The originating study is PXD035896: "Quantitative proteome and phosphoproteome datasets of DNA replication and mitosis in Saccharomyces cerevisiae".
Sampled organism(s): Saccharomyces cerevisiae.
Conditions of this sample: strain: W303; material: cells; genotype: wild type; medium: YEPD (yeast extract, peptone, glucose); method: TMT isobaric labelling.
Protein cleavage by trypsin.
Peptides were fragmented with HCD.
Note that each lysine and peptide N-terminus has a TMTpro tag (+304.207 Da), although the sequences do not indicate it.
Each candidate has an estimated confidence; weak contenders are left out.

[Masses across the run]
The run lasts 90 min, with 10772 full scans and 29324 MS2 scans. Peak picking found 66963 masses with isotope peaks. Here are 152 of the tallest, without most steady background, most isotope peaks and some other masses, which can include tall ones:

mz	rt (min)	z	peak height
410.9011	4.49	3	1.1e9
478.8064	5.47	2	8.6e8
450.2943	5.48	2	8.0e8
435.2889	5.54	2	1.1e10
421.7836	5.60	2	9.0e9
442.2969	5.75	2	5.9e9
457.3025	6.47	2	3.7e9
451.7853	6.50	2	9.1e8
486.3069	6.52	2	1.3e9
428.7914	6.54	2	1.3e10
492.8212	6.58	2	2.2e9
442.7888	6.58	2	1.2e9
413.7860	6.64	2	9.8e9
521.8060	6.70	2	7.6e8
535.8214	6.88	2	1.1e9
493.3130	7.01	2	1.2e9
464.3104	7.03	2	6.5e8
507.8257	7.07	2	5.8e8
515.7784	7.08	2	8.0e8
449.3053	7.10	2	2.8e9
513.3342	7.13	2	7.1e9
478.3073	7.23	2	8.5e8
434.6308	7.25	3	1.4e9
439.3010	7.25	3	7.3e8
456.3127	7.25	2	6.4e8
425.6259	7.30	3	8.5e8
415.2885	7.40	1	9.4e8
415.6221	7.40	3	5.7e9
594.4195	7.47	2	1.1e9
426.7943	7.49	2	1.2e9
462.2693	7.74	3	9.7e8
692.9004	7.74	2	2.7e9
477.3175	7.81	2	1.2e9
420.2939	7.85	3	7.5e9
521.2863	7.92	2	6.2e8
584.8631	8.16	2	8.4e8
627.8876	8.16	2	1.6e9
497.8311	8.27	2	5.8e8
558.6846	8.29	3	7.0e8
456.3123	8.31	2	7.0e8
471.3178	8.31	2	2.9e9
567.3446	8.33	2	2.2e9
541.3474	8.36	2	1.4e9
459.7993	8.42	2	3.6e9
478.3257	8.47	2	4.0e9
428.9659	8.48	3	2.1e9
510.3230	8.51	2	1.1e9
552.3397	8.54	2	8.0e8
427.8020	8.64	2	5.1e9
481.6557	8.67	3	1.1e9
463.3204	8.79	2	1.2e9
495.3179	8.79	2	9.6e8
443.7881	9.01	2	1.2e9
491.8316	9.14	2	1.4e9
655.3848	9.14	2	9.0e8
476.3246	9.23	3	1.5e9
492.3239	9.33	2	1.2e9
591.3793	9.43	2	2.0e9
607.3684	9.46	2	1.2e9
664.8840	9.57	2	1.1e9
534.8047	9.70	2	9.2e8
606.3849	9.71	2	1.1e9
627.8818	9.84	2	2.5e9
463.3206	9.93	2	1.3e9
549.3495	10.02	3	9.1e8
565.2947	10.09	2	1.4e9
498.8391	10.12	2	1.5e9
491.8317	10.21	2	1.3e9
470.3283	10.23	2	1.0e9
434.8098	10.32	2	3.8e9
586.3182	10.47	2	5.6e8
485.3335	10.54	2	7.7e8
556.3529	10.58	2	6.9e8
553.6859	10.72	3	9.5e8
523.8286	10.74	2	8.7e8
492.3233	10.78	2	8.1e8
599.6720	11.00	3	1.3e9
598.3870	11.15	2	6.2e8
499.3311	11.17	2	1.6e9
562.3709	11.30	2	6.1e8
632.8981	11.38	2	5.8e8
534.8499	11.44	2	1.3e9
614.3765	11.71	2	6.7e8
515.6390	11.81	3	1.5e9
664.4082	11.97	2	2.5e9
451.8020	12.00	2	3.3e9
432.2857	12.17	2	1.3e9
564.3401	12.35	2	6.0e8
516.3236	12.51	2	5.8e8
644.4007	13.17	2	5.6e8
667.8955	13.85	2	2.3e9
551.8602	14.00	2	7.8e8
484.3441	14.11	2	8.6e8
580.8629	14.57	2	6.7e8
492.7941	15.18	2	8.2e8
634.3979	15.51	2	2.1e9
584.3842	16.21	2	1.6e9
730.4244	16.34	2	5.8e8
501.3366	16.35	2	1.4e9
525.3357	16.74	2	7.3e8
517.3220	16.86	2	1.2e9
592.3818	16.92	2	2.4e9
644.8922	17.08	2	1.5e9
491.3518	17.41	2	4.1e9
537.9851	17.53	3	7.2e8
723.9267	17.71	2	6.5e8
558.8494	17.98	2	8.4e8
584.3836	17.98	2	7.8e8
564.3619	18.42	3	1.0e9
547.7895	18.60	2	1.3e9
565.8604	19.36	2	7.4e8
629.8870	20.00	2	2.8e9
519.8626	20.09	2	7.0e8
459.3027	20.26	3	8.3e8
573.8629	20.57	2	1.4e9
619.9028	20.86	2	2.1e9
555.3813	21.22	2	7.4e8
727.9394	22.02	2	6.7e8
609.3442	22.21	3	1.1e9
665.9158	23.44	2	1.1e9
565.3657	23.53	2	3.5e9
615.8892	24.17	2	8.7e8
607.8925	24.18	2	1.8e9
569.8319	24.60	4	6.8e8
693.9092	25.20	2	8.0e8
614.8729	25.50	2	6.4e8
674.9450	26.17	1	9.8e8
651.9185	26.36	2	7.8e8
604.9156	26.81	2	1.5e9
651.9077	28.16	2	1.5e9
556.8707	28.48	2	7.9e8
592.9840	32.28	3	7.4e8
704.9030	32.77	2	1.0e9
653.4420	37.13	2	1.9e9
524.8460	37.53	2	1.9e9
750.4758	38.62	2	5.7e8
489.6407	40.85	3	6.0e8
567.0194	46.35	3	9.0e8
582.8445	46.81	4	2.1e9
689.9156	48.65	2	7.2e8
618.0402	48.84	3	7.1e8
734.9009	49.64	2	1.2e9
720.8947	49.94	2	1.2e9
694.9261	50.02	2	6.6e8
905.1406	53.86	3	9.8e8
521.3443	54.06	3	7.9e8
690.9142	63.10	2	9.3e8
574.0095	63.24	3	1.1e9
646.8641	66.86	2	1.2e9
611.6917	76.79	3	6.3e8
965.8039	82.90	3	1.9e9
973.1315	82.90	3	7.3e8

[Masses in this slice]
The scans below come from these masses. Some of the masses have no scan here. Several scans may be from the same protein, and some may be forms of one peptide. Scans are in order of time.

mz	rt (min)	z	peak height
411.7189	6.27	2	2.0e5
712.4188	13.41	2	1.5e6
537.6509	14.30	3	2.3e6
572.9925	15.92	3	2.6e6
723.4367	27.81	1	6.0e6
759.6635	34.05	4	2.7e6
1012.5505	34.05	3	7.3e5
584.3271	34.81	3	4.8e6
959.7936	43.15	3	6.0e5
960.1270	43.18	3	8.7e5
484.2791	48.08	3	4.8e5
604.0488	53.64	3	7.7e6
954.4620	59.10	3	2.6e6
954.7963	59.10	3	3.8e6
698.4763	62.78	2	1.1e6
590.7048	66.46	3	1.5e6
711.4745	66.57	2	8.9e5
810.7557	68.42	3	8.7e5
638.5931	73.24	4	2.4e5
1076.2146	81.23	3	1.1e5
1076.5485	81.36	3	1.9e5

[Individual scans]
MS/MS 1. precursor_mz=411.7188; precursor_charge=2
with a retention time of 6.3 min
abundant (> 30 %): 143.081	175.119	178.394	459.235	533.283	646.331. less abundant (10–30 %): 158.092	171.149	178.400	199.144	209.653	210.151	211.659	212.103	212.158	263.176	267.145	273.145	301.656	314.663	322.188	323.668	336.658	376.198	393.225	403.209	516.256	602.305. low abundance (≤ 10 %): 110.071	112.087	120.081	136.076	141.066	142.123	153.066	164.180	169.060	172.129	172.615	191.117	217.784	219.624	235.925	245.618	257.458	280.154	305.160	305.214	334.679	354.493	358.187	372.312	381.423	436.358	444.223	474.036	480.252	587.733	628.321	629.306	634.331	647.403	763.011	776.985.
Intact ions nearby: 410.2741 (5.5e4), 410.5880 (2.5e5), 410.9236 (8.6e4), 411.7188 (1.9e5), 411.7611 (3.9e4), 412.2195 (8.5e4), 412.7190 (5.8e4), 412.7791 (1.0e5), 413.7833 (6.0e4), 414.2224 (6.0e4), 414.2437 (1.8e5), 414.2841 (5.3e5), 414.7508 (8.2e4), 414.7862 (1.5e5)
Identified fragments: none made
Assignment: unidentified

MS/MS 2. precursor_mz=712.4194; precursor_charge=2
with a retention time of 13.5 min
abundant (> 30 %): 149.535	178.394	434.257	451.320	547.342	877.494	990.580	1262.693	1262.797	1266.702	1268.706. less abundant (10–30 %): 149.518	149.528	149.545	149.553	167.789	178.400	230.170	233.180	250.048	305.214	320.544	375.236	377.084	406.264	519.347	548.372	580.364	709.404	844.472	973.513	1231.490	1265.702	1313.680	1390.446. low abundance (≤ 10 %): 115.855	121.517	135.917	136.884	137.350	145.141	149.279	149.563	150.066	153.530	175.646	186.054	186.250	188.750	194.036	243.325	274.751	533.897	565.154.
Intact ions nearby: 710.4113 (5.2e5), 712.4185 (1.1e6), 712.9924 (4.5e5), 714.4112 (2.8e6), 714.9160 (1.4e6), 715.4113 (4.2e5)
Identified fragments: 451.320 is y1; 580.364 is y2; 709.404 is y3; 877.494 is y5; 990.580 is y6; 434.257 is b1; 547.342 is b2; 844.472 is b5; 973.513 is b6; 406.264 is a1; 519.347 is a2; 305.214 is intact tag
Assignment: ELPAEEK (prob. 95%)
From: Ceramide very long chain fatty acid hydroxylase SCS7 (SCS7, Q03529)

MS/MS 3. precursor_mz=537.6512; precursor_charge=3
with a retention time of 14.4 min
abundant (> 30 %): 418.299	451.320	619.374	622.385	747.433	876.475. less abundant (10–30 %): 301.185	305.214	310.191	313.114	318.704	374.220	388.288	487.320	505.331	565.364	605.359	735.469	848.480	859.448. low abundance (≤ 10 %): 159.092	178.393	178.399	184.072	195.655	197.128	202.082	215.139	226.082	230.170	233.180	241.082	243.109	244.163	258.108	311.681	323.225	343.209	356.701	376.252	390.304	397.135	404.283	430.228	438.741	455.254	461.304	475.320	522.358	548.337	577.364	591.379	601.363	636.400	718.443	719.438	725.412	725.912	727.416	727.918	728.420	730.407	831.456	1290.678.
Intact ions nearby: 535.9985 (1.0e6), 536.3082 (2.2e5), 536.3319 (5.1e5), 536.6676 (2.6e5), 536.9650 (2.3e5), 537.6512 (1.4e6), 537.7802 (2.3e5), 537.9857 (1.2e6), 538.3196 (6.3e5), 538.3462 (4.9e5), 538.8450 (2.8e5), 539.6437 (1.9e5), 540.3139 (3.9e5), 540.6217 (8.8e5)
Identified fragments: 451.320 is y1; 565.364 is y2; 622.385 is y3; 735.469 is y4; 418.299 is b1; 505.331 is b2; 619.374 is b3; 747.433 is b4; 876.475 is b5; 548.337 is y2-NH3; 605.359 is y3-NH3; 718.443 is y4-NH3; 487.320 is b2-H2O; 601.363 is b3-H2O; 730.407 is b4-NH3; 859.448 is b5-NH3; 390.304 is a1; 591.379 is a3; 719.438 is a4; 848.480 is a5; 184.072 is internal SN-H2O; 202.082 is internal SN; 243.109 is internal NQ; 258.108 is internal QE; 305.214 is intact tag
Assignment: LSNQEIGNK (prob. 99%)
From: Polyamine N-acetyltransferase 1 (PAA1, Q12447)

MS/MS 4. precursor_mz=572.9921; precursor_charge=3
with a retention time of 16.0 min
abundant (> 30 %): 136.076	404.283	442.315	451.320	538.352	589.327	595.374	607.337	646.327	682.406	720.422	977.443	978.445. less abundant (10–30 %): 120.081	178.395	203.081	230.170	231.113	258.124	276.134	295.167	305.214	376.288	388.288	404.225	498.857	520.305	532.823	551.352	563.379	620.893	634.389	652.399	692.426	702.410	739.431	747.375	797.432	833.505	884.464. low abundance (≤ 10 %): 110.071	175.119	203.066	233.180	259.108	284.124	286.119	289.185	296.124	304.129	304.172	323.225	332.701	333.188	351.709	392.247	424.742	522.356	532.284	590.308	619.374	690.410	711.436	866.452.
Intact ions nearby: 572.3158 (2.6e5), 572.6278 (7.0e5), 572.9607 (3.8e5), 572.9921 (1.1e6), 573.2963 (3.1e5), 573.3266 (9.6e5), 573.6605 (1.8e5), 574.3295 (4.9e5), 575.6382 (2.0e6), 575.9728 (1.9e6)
Identified fragments: 451.320 is y1; 538.352 is y2; 595.374 is y3; 682.406 is y4; 797.432 is y5; 884.464 is y6; 392.247 is b1; 520.305 is b2; 607.337 is b3; 720.422 is b4; 833.505 is b5; 289.185 is y3-H2O(2+); 332.701 is y4-H2O(2+); 866.452 is y6-H2O; 589.327 is b3-H2O; 590.308 is b3-NH3; 702.410 is b4-H2O; 692.426 is a4; 203.066 is internal SD; 305.214 is intact tag
Assignment: SQSLLSDSGSK (prob. 99%)
From: Nuclear division defective protein 1 (NDD1, Q08887)

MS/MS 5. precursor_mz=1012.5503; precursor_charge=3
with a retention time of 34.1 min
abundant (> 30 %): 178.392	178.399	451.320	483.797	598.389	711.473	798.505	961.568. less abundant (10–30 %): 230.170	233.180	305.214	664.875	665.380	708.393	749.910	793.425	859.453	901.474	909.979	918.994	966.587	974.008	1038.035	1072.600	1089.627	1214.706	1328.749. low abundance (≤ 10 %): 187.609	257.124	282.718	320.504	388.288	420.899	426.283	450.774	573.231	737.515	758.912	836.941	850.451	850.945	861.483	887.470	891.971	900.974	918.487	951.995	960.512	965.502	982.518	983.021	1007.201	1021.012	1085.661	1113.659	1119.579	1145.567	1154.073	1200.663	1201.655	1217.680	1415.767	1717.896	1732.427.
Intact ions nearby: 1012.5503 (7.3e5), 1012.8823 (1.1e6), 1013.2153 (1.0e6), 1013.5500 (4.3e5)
Identified fragments: 451.320 is y1; 598.389 is y2; 711.473 is y3; 798.505 is y4; 961.568 is y5; 1089.627 is y6; 1217.680 is y7; 737.515 is b1; 426.283 is b2(2+); 966.587 is b3; 483.797 is b3(2+); 1113.659 is b4; 1214.706 is b5; 1328.749 is b6; 664.875 is b6(2+); 1415.767 is b7; 708.393 is b7(2+); 758.912 is b8(2+); 1717.896 is b10; 859.453 is b10(2+); 909.979 is b11(2+); 974.008 is b12(2+); 1038.035 is b13(2+); 1072.600 is y6-NH3; 1200.663 is y7-NH3; 749.910 is b8-H2O(2+); 793.425 is b9-H2O(2+); 850.451 is b10-H2O(2+); 850.945 is b10-NH3(2+); 900.974 is b11-H2O(2+); 965.502 is b12-NH3(2+); 1154.073 is b15-H2O(2+); 1085.661 is a4; 257.124 is internal QQ; 305.214 is intact tag; 665.380 is b6(2+) 13C; 901.474 is b11-H2O(2+) 13C
Assignment: KNDFTNSTSNTQQYSIFK (prob. 99%)
From: Protein PSP2 (PSP2, P50109)

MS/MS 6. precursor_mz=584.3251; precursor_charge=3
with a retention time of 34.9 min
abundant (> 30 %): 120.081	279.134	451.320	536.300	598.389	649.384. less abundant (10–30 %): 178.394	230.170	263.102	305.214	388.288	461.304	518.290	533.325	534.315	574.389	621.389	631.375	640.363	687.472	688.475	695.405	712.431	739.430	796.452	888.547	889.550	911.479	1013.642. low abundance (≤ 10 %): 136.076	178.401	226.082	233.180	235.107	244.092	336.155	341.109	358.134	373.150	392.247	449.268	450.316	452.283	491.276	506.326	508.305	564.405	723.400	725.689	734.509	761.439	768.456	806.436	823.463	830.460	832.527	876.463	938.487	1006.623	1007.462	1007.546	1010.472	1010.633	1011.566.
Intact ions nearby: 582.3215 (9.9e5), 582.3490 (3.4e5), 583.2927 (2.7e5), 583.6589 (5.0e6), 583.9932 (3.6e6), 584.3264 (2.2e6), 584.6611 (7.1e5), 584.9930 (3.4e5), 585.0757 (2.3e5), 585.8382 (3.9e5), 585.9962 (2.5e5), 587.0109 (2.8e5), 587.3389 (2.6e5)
Identified fragments: 451.320 is y1; 598.389 is y2; 712.431 is y3; 392.247 is b1; 449.268 is b2; 536.300 is b3; 649.384 is b4; 796.452 is b5; 911.479 is b6; 695.405 is y3-NH3; 823.463 is y4-NH3; 938.487 is y5-NH3; 518.290 is b3-H2O; 631.375 is b4-H2O; 508.305 is a3; 621.389 is a4; 768.456 is a5; 235.107 is internal FD-CO; 244.092 is internal DQ; 263.102 is internal FD; 358.134 is internal DQN; 120.081 is imm(F); 305.214 is intact tag
Assignment: SGSIFDQNFK (prob. 99%)
From: Protein PSP2 (PSP2, P50109)

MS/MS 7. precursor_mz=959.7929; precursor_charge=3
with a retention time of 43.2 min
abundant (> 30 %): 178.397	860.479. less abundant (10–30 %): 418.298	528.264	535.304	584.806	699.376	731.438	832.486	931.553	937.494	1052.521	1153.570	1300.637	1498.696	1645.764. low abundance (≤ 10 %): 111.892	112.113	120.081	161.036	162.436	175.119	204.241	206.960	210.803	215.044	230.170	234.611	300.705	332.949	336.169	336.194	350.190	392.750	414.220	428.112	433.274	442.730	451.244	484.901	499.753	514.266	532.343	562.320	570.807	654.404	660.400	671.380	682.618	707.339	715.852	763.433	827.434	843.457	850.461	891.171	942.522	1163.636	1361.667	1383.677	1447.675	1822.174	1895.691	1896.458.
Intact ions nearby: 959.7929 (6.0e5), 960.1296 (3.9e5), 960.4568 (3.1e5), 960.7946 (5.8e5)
Identified fragments: 175.119 is y1; 763.433 is y7; 850.461 is y8; 937.494 is y9; 1052.521 is y10; 1153.570 is y11; 1300.637 is y12; 1447.675 is y13; 433.274 is b1; 562.320 is b2; 699.376 is b3; 350.190 is b3(2+); 827.434 is b4; 414.220 is b4(2+); 442.730 is b5(2+); 499.753 is b6(2+); 528.264 is b7(2+); 584.806 is b8(2+); 715.852 is b10(2+); 1383.677 is y13-CH4SO; 1498.696 is y14-CH4SO; 1645.764 is y15-CH4SO; 707.339 is b10-NH3(2+); 671.380 is a3; 120.081 is imm(F)
Assignment: QEHQGNGLFDM(ox)FTDSSSISTLSR (prob. 99%)
From: Transcriptional activator HAA1 (HAA1, Q12753)

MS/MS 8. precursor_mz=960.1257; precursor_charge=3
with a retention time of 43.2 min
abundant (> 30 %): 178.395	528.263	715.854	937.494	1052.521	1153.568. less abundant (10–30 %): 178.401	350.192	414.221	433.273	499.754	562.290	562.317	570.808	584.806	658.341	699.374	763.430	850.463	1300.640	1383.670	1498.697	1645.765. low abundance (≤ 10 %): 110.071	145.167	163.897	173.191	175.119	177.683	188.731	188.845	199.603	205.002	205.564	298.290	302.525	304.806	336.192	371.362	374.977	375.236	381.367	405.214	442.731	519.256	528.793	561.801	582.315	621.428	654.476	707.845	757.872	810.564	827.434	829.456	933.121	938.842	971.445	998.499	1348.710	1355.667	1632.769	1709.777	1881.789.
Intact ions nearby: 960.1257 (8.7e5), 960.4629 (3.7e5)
Identified fragments: 175.119 is y1; 375.236 is y3; 763.430 is y7; 850.463 is y8; 937.494 is y9; 1052.521 is y10; 1153.568 is y11; 1300.640 is y12; 1709.777 is y15; 433.273 is b1; 562.317 is b2; 699.374 is b3; 350.192 is b3(2+); 827.434 is b4; 414.221 is b4(2+); 442.731 is b5(2+); 998.499 is b6; 499.754 is b6(2+); 528.263 is b7(2+); 584.806 is b8(2+); 658.341 is b9(2+); 715.854 is b10(2+); 1383.670 is y13-CH4SO; 1498.697 is y14-CH4SO; 1645.765 is y15-CH4SO; 405.214 is b4-H2O(2+); 519.256 is b7-H2O(2+); 110.071 is imm(H)
Assignment: QEHQGNGLFDM(ox)FTDSSSISTLSR isolated at M+1 (prob. 99%)
From: Transcriptional activator HAA1 (HAA1, Q12753)

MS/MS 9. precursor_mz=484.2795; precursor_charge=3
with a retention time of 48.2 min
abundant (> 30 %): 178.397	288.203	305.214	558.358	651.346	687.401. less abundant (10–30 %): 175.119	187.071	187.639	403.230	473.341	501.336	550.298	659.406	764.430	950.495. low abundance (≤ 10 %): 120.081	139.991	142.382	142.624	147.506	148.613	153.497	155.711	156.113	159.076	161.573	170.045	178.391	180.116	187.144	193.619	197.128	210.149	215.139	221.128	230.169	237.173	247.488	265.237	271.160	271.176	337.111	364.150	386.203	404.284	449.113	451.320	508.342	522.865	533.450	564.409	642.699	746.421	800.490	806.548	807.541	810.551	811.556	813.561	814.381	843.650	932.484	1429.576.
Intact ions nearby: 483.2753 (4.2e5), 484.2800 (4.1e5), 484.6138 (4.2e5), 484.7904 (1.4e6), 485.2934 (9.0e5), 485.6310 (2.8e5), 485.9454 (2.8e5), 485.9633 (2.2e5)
Identified fragments: 175.119 is y1; 288.203 is y2; 403.230 is y3; 550.298 is y4; 651.346 is y5; 764.430 is y6; 950.495 is y8; 501.336 is b2; 558.358 is b3; 687.401 is b4; 800.490 is b5; 271.176 is y2-NH3; 386.203 is y3-NH3; 746.421 is y6-H2O; 932.484 is y8-H2O; 473.341 is a2; 659.406 is a4; 159.076 is internal GE-CO; 187.071 is internal GE; 187.144 is internal LT-CO; 197.128 is internal LT-H2O; 215.139 is internal LT; 364.150 is internal TFD; 120.081 is imm(F); 305.214 is intact tag
Assignment: PVGELTFDLR (prob. 99%)
From: Tricalbin-2 (TCB2, P48231) (or a close relative)

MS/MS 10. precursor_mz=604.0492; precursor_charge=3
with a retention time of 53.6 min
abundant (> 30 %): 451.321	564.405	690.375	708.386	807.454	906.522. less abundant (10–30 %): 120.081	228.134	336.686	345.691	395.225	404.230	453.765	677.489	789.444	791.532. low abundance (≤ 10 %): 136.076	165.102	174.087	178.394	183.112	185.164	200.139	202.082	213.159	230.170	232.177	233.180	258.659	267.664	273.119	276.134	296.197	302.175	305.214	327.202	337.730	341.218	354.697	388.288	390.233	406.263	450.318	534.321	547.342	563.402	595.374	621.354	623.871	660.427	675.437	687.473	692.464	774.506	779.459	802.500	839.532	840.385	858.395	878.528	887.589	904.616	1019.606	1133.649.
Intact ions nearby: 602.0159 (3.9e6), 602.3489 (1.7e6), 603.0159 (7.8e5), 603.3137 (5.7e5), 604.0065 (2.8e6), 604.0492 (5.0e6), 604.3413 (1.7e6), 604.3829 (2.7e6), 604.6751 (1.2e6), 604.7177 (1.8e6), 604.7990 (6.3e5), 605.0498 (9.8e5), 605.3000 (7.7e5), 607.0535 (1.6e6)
Identified fragments: 451.321 is y1; 564.405 is y2; 677.489 is y3; 791.532 is y4; 904.616 is y5; 406.263 is b1; 534.321 is b2; 621.354 is b3; 708.386 is b4; 807.454 is b5; 906.522 is b6; 1019.606 is b7; 1133.649 is b8; 774.506 is y4-NH3; 887.589 is y5-NH3; 690.375 is b4-H2O; 789.444 is b5-H2O; 779.459 is a5; 878.528 is a6; 185.164 is internal VL-CO; 200.139 is internal LN-CO; 213.159 is internal VL; 228.134 is internal LN; 327.202 is internal VLN; 341.218 is internal LNI; 305.214 is intact tag
Assignment: TQSSVVLNILK (prob. 99%)
From: Factor-induced gene 1 protein (FIG1, P38224)

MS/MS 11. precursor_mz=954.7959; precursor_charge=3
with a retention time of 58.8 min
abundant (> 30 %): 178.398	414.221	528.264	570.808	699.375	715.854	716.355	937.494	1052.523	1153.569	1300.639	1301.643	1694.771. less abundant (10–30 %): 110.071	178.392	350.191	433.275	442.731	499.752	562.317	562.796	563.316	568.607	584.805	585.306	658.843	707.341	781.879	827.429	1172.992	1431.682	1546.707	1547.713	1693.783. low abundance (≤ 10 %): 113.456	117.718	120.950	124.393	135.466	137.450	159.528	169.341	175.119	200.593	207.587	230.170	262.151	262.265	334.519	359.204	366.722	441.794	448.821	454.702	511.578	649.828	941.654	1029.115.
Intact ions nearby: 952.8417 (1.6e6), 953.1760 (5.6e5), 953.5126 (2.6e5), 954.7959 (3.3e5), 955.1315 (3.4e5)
Identified fragments: 175.119 is y1; 262.151 is y2; 563.316 is y5; 937.494 is y9; 1052.523 is y10; 1153.569 is y11; 1300.639 is y12; 1431.682 is y13; 1546.707 is y14; 1693.783 is y15; 433.275 is b1; 562.317 is b2; 699.375 is b3; 350.191 is b3(2+); 827.429 is b4; 414.221 is b4(2+); 442.731 is b5(2+); 499.752 is b6(2+); 528.264 is b7(2+); 584.805 is b8(2+); 715.854 is b10(2+); 649.828 is b9-NH3(2+); 707.341 is b10-NH3(2+); 110.071 is imm(H); 585.306 is b8(2+) 13C; 716.355 is b10(2+) 13C; 1301.643 is y12 13C; 1547.713 is y14 13C
Assignment: QEHQGNGLFDMFTDSSSISTLSR isolated at M+1 (prob. 99%)
From: Transcriptional activator HAA1 (HAA1, Q12753)

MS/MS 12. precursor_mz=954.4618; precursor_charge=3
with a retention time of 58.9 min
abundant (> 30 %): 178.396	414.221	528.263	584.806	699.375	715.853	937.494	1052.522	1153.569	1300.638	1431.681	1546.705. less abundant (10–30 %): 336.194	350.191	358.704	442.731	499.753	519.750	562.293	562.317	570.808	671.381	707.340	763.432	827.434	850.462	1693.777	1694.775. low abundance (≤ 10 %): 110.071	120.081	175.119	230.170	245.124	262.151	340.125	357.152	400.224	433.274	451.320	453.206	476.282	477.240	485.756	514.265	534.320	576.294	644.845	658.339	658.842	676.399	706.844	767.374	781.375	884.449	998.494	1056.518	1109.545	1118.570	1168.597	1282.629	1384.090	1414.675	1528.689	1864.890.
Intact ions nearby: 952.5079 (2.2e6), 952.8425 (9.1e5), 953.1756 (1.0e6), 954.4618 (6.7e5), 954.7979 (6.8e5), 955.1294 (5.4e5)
Relative to scan 7, the neutral mass is about 15.99 Da lighter. Recurring here: scan 7's b10(2+), y1, y7, y8, y9, y10, y11 and y12. Shifted by that mass: scan 7's y13 to 1431.681.
Identified fragments: 175.119 is y1; 262.151 is y2; 476.282 is y4; 676.399 is y6; 763.432 is y7; 850.462 is y8; 937.494 is y9; 1052.522 is y10; 1153.569 is y11; 1300.638 is y12; 1431.681 is y13; 1546.705 is y14; 1693.777 is y15; 433.274 is b1; 562.317 is b2; 699.375 is b3; 350.191 is b3(2+); 827.434 is b4; 414.221 is b4(2+); 884.449 is b5; 442.731 is b5(2+); 998.494 is b6; 499.753 is b6(2+); 528.263 is b7(2+); 1168.597 is b8; 584.806 is b8(2+); 658.339 is b9(2+); 715.853 is b10(2+); 781.375 is b11(2+); 245.124 is y2-NH3; 1282.629 is y12-H2O; 1528.689 is y14-H2O; 519.750 is b7-NH3(2+); 576.294 is b8-NH3(2+); 706.844 is b10-H2O(2+); 707.340 is b10-NH3(2+); 534.320 is a2; 671.381 is a3; 357.152 is internal QGNG; 110.071 is imm(H); 120.081 is imm(F); 658.842 is b9(2+) 13C; 1694.775 is y15 13C
Assignment: QEHQGNGLFDMFTDSSSISTLSR (prob. 99%)
From: Transcriptional activator HAA1 (HAA1, Q12753)

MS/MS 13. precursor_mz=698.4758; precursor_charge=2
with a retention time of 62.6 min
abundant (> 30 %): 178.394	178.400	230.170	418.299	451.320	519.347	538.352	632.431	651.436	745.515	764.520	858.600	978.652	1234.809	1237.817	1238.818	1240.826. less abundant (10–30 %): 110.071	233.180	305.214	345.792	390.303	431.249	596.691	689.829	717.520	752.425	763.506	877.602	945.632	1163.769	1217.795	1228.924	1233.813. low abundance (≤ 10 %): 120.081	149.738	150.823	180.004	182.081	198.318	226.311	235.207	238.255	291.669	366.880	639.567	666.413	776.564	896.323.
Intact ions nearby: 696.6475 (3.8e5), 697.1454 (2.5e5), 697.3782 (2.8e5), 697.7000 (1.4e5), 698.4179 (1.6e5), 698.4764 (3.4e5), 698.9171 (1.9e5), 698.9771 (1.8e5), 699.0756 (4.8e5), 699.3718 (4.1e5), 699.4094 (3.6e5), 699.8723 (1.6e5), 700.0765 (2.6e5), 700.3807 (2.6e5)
Identified fragments: 451.320 is y1; 538.352 is y2; 651.436 is y3; 764.520 is y4; 877.602 is y5; 978.652 is y6; 418.299 is b1; 519.347 is b2; 632.431 is b3; 745.515 is b4; 858.600 is b5; 945.632 is b6; 390.303 is a1; 717.520 is a4; 305.214 is intact tag
Assignment: LTLLLSK (prob. 99%)
From: GTPase-activating protein GYP7 (GYP7, P48365)

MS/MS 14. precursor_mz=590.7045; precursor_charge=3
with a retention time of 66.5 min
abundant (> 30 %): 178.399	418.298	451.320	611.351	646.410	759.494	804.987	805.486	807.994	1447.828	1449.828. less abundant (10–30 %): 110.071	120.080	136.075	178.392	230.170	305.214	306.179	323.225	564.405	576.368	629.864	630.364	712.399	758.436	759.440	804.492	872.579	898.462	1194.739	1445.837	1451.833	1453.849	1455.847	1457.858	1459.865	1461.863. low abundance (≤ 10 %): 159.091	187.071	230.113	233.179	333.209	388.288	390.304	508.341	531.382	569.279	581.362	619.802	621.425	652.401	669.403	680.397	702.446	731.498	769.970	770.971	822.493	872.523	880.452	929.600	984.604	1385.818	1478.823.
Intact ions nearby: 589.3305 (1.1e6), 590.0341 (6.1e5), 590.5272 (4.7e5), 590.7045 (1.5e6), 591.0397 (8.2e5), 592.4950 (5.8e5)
Identified fragments: 451.320 is y1; 564.405 is y2; 984.604 is y6; 1194.739 is y8; 576.368 is b3; 305.214 is intact tag
Assignment: TGLPIGVLEIK + a sodium ion in place of a proton (+21.982 Da) (site open) (prob. 35%) or other (prob. 65%)
From: Tricalbin-2 (TCB2, P48231), if the peptide is right

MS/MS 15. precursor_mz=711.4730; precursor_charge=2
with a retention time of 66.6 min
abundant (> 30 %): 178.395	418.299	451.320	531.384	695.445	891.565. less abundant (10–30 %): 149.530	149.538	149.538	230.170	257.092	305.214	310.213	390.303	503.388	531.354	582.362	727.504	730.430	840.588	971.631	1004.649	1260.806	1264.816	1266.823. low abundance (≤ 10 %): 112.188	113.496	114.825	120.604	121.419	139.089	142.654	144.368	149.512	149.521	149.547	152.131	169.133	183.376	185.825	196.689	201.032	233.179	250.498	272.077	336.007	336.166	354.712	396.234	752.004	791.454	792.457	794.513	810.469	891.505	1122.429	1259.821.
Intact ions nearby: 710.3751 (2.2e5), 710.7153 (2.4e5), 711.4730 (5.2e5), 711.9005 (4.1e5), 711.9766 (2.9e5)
Identified fragments: 451.320 is y1; 582.362 is y2; 695.445 is y3; 794.513 is y4; 891.565 is y5; 1004.649 is y6; 418.299 is b1; 531.384 is b2; 727.504 is b4; 840.588 is b5; 971.631 is b6; 390.303 is a1; 503.388 is a2; 310.213 is internal LPV; 305.214 is intact tag
Assignment: LLPVLMK (prob. 99%)
From: Phosphatidylglycerol phospholipase C (PGC1, Q08959)

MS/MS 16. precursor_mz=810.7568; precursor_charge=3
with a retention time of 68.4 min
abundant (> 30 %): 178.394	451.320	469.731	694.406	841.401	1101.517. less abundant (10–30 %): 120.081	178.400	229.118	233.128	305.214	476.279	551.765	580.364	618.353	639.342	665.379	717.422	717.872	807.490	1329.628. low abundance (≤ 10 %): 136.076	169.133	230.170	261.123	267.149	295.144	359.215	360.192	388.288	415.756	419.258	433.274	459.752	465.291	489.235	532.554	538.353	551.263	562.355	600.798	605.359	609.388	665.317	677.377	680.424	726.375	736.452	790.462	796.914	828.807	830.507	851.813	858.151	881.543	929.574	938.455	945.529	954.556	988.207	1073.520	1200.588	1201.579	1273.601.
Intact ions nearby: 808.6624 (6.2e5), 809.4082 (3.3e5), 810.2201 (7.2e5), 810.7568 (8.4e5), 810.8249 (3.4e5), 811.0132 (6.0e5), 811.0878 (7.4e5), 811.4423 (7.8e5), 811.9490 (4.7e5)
Identified fragments: 451.320 is y1; 580.364 is y2; 694.406 is y3; 807.490 is y4; 954.556 is y5; 665.379 is y8(2+); 419.258 is b1; 476.279 is b2; 639.342 is b3; 726.375 is b4; 841.401 is b5; 938.455 is b6; 1101.517 is b7; 1200.588 is b8; 1329.628 is b9; 562.355 is y2-H2O; 677.377 is y3-NH3; 790.462 is y4-NH3; 1073.520 is a7; 229.118 is internal VE; 233.128 is internal PY-CO; 261.123 is internal PY; 267.149 is internal FF-CO; 295.144 is internal FF; 360.192 is internal PYV; 489.235 is internal PYVE; 120.081 is imm(F); 136.076 is imm(Y); 305.214 is intact tag
Assignment: NGYSDPYVEFFLNEK (prob. 99%)
From: Tricalbin-2 (TCB2, P48231)

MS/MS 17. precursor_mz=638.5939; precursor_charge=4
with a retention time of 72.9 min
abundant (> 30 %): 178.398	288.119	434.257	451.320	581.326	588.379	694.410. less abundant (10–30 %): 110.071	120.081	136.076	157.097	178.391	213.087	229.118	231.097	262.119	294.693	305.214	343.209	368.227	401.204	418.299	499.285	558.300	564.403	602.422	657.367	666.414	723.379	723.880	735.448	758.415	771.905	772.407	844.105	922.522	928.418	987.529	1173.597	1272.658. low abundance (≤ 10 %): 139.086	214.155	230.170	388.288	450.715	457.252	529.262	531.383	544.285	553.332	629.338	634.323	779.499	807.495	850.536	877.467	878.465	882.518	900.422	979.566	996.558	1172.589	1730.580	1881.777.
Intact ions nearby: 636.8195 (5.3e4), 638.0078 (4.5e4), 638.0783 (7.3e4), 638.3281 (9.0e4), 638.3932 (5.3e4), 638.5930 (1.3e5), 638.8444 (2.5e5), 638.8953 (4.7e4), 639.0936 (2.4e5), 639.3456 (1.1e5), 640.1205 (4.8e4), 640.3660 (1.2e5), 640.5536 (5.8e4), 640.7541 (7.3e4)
Identified fragments: 451.320 is y1; 588.379 is y2; 294.693 is y2(2+); 735.448 is y3; 368.227 is y3(2+); 882.518 is y4; 996.558 is y5; 629.338 is y7(2+); 723.379 is y9(2+); 771.905 is y10(2+); 434.257 is b1; 581.326 is b2; 694.410 is b3; 807.495 is b4; 922.522 is b5; 553.332 is a2; 666.414 is a3; 779.499 is a4; 229.118 is internal LD; 262.119 is internal NF; 110.071 is imm(H); 120.081 is imm(F); 305.214 is intact tag; 723.880 is y9(2+) 13C; 772.407 is y10(2+) 13C
Assignment: EFLLDSPSTNFNFFHK (prob. 99%)
From: Nuclear division defective protein 1 (NDD1, Q08887)

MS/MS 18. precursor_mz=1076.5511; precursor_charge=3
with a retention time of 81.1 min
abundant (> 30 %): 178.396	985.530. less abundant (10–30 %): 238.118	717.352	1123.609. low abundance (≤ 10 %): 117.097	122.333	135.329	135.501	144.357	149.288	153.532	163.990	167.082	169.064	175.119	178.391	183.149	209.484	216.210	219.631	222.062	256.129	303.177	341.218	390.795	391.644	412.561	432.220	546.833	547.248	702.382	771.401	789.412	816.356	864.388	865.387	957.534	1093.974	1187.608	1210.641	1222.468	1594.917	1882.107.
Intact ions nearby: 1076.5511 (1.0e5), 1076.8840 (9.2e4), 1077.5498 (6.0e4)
Identified fragments: 175.119 is y1; 303.177 is y3; 432.220 is y4; 547.248 is y5; 717.352 is y7; 864.388 is y8; 1187.608 is y11; 702.382 is b3; 789.412 is b4; 985.530 is b6; 1123.609 is y11-CH4SO; 1210.641 is y12-CH4SO; 771.401 is b4-H2O; 957.534 is a6; 238.118 is internal PSA-H2O; 256.129 is internal PSA; 865.387 is y8 13C
Assignment: SYFSPVPSALLEQNDSPIIM(ox)GIDEAGR isolated at M+1 (prob. 90%)
From: Ribonuclease H2 subunit A (RNH201, P53942)

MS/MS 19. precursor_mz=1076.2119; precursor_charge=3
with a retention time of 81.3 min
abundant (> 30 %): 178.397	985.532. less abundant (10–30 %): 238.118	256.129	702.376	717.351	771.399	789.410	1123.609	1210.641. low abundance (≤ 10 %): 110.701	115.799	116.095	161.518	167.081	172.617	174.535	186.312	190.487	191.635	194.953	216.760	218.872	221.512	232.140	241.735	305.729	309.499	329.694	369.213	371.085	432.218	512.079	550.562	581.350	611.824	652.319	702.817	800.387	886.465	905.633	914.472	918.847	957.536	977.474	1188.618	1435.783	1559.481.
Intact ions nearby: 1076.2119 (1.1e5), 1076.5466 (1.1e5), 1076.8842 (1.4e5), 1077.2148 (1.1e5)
Identified fragments: 232.140 is y2; 432.218 is y4; 717.351 is y7; 977.474 is y9; 702.376 is b3; 789.410 is b4; 886.465 is b5; 985.532 is b6; 800.387 is y8-CH4SO; 1123.609 is y11-CH4SO; 1210.641 is y12-CH4SO; 771.399 is b4-H2O; 957.536 is a6; 238.118 is internal PSA-H2O; 256.129 is internal PSA; 369.213 is internal PSAL
Assignment: SYFSPVPSALLEQNDSPIIM(ox)GIDEAGR (prob. 90%)
From: Ribonuclease H2 subunit A (RNH201, P53942)

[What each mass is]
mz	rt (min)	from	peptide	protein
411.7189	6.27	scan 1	not assigned	-
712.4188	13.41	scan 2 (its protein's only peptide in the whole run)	ELPAEEK	SCS7 (rests on one peptide)
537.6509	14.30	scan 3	LSNQEIGNK	PAA1
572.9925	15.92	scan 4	SQSLLSDSGSK	NDD1
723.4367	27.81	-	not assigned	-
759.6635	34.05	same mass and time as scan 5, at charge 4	KNDFTNSTSNTQQYSIFK	PSP2
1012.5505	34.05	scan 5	KNDFTNSTSNTQQYSIFK	PSP2
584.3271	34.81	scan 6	SGSIFDQNFK	PSP2
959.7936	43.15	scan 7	QEHQGNGLFDM(ox)FTDSSSISTLSR	HAA1
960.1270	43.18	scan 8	QEHQGNGLFDM(ox)FTDSSSISTLSR isolated at M+1	HAA1
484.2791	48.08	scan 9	PVGELTFDLR	TCB2 (or a close relative)
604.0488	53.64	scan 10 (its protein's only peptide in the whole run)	TQSSVVLNILK	FIG1 (rests on one peptide)
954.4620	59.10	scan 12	QEHQGNGLFDMFTDSSSISTLSR	HAA1
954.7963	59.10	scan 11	QEHQGNGLFDMFTDSSSISTLSR isolated at M+1	HAA1
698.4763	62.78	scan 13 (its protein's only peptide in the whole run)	LTLLLSK	GYP7 (rests on one peptide)
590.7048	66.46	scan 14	TGLPIGVLEIK, carrying a sodium ion in place of a proton (+21.982 Da) at an undetermined site (only a guess)	TCB2, if the peptide is right
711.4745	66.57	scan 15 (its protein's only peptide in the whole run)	LLPVLMK	PGC1 (rests on one peptide)
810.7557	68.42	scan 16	NGYSDPYVEFFLNEK	TCB2
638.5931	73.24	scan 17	EFLLDSPSTNFNFFHK	NDD1
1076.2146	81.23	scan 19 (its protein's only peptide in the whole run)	SYFSPVPSALLEQNDSPIIM(ox)GIDEAGR	RNH201 (rests on one peptide)
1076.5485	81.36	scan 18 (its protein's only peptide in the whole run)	SYFSPVPSALLEQNDSPIIM(ox)GIDEAGR isolated at M+1	RNH201 (rests on one peptide)

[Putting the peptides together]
- Scans 4 and 17: 2 peptides of Nuclear division defective protein 1 (NDD1, Q08887). These scans cover residues 163-178 and 525-535 of its 554 residues.
- Scans 5 and 6: 2 peptides of Protein PSP2 (PSP2, P50109). These scans cover residues 156-165 and 502-519 of its 593 residues.
- Scans 9 and 16: 2 peptides of Tricalbin-2 (TCB2, P48231). These scans cover residues 488-497 and 1001-1015 of its 1178 residues. 1 of the peptides could also come from a close relative. Scan 14 may belong here too.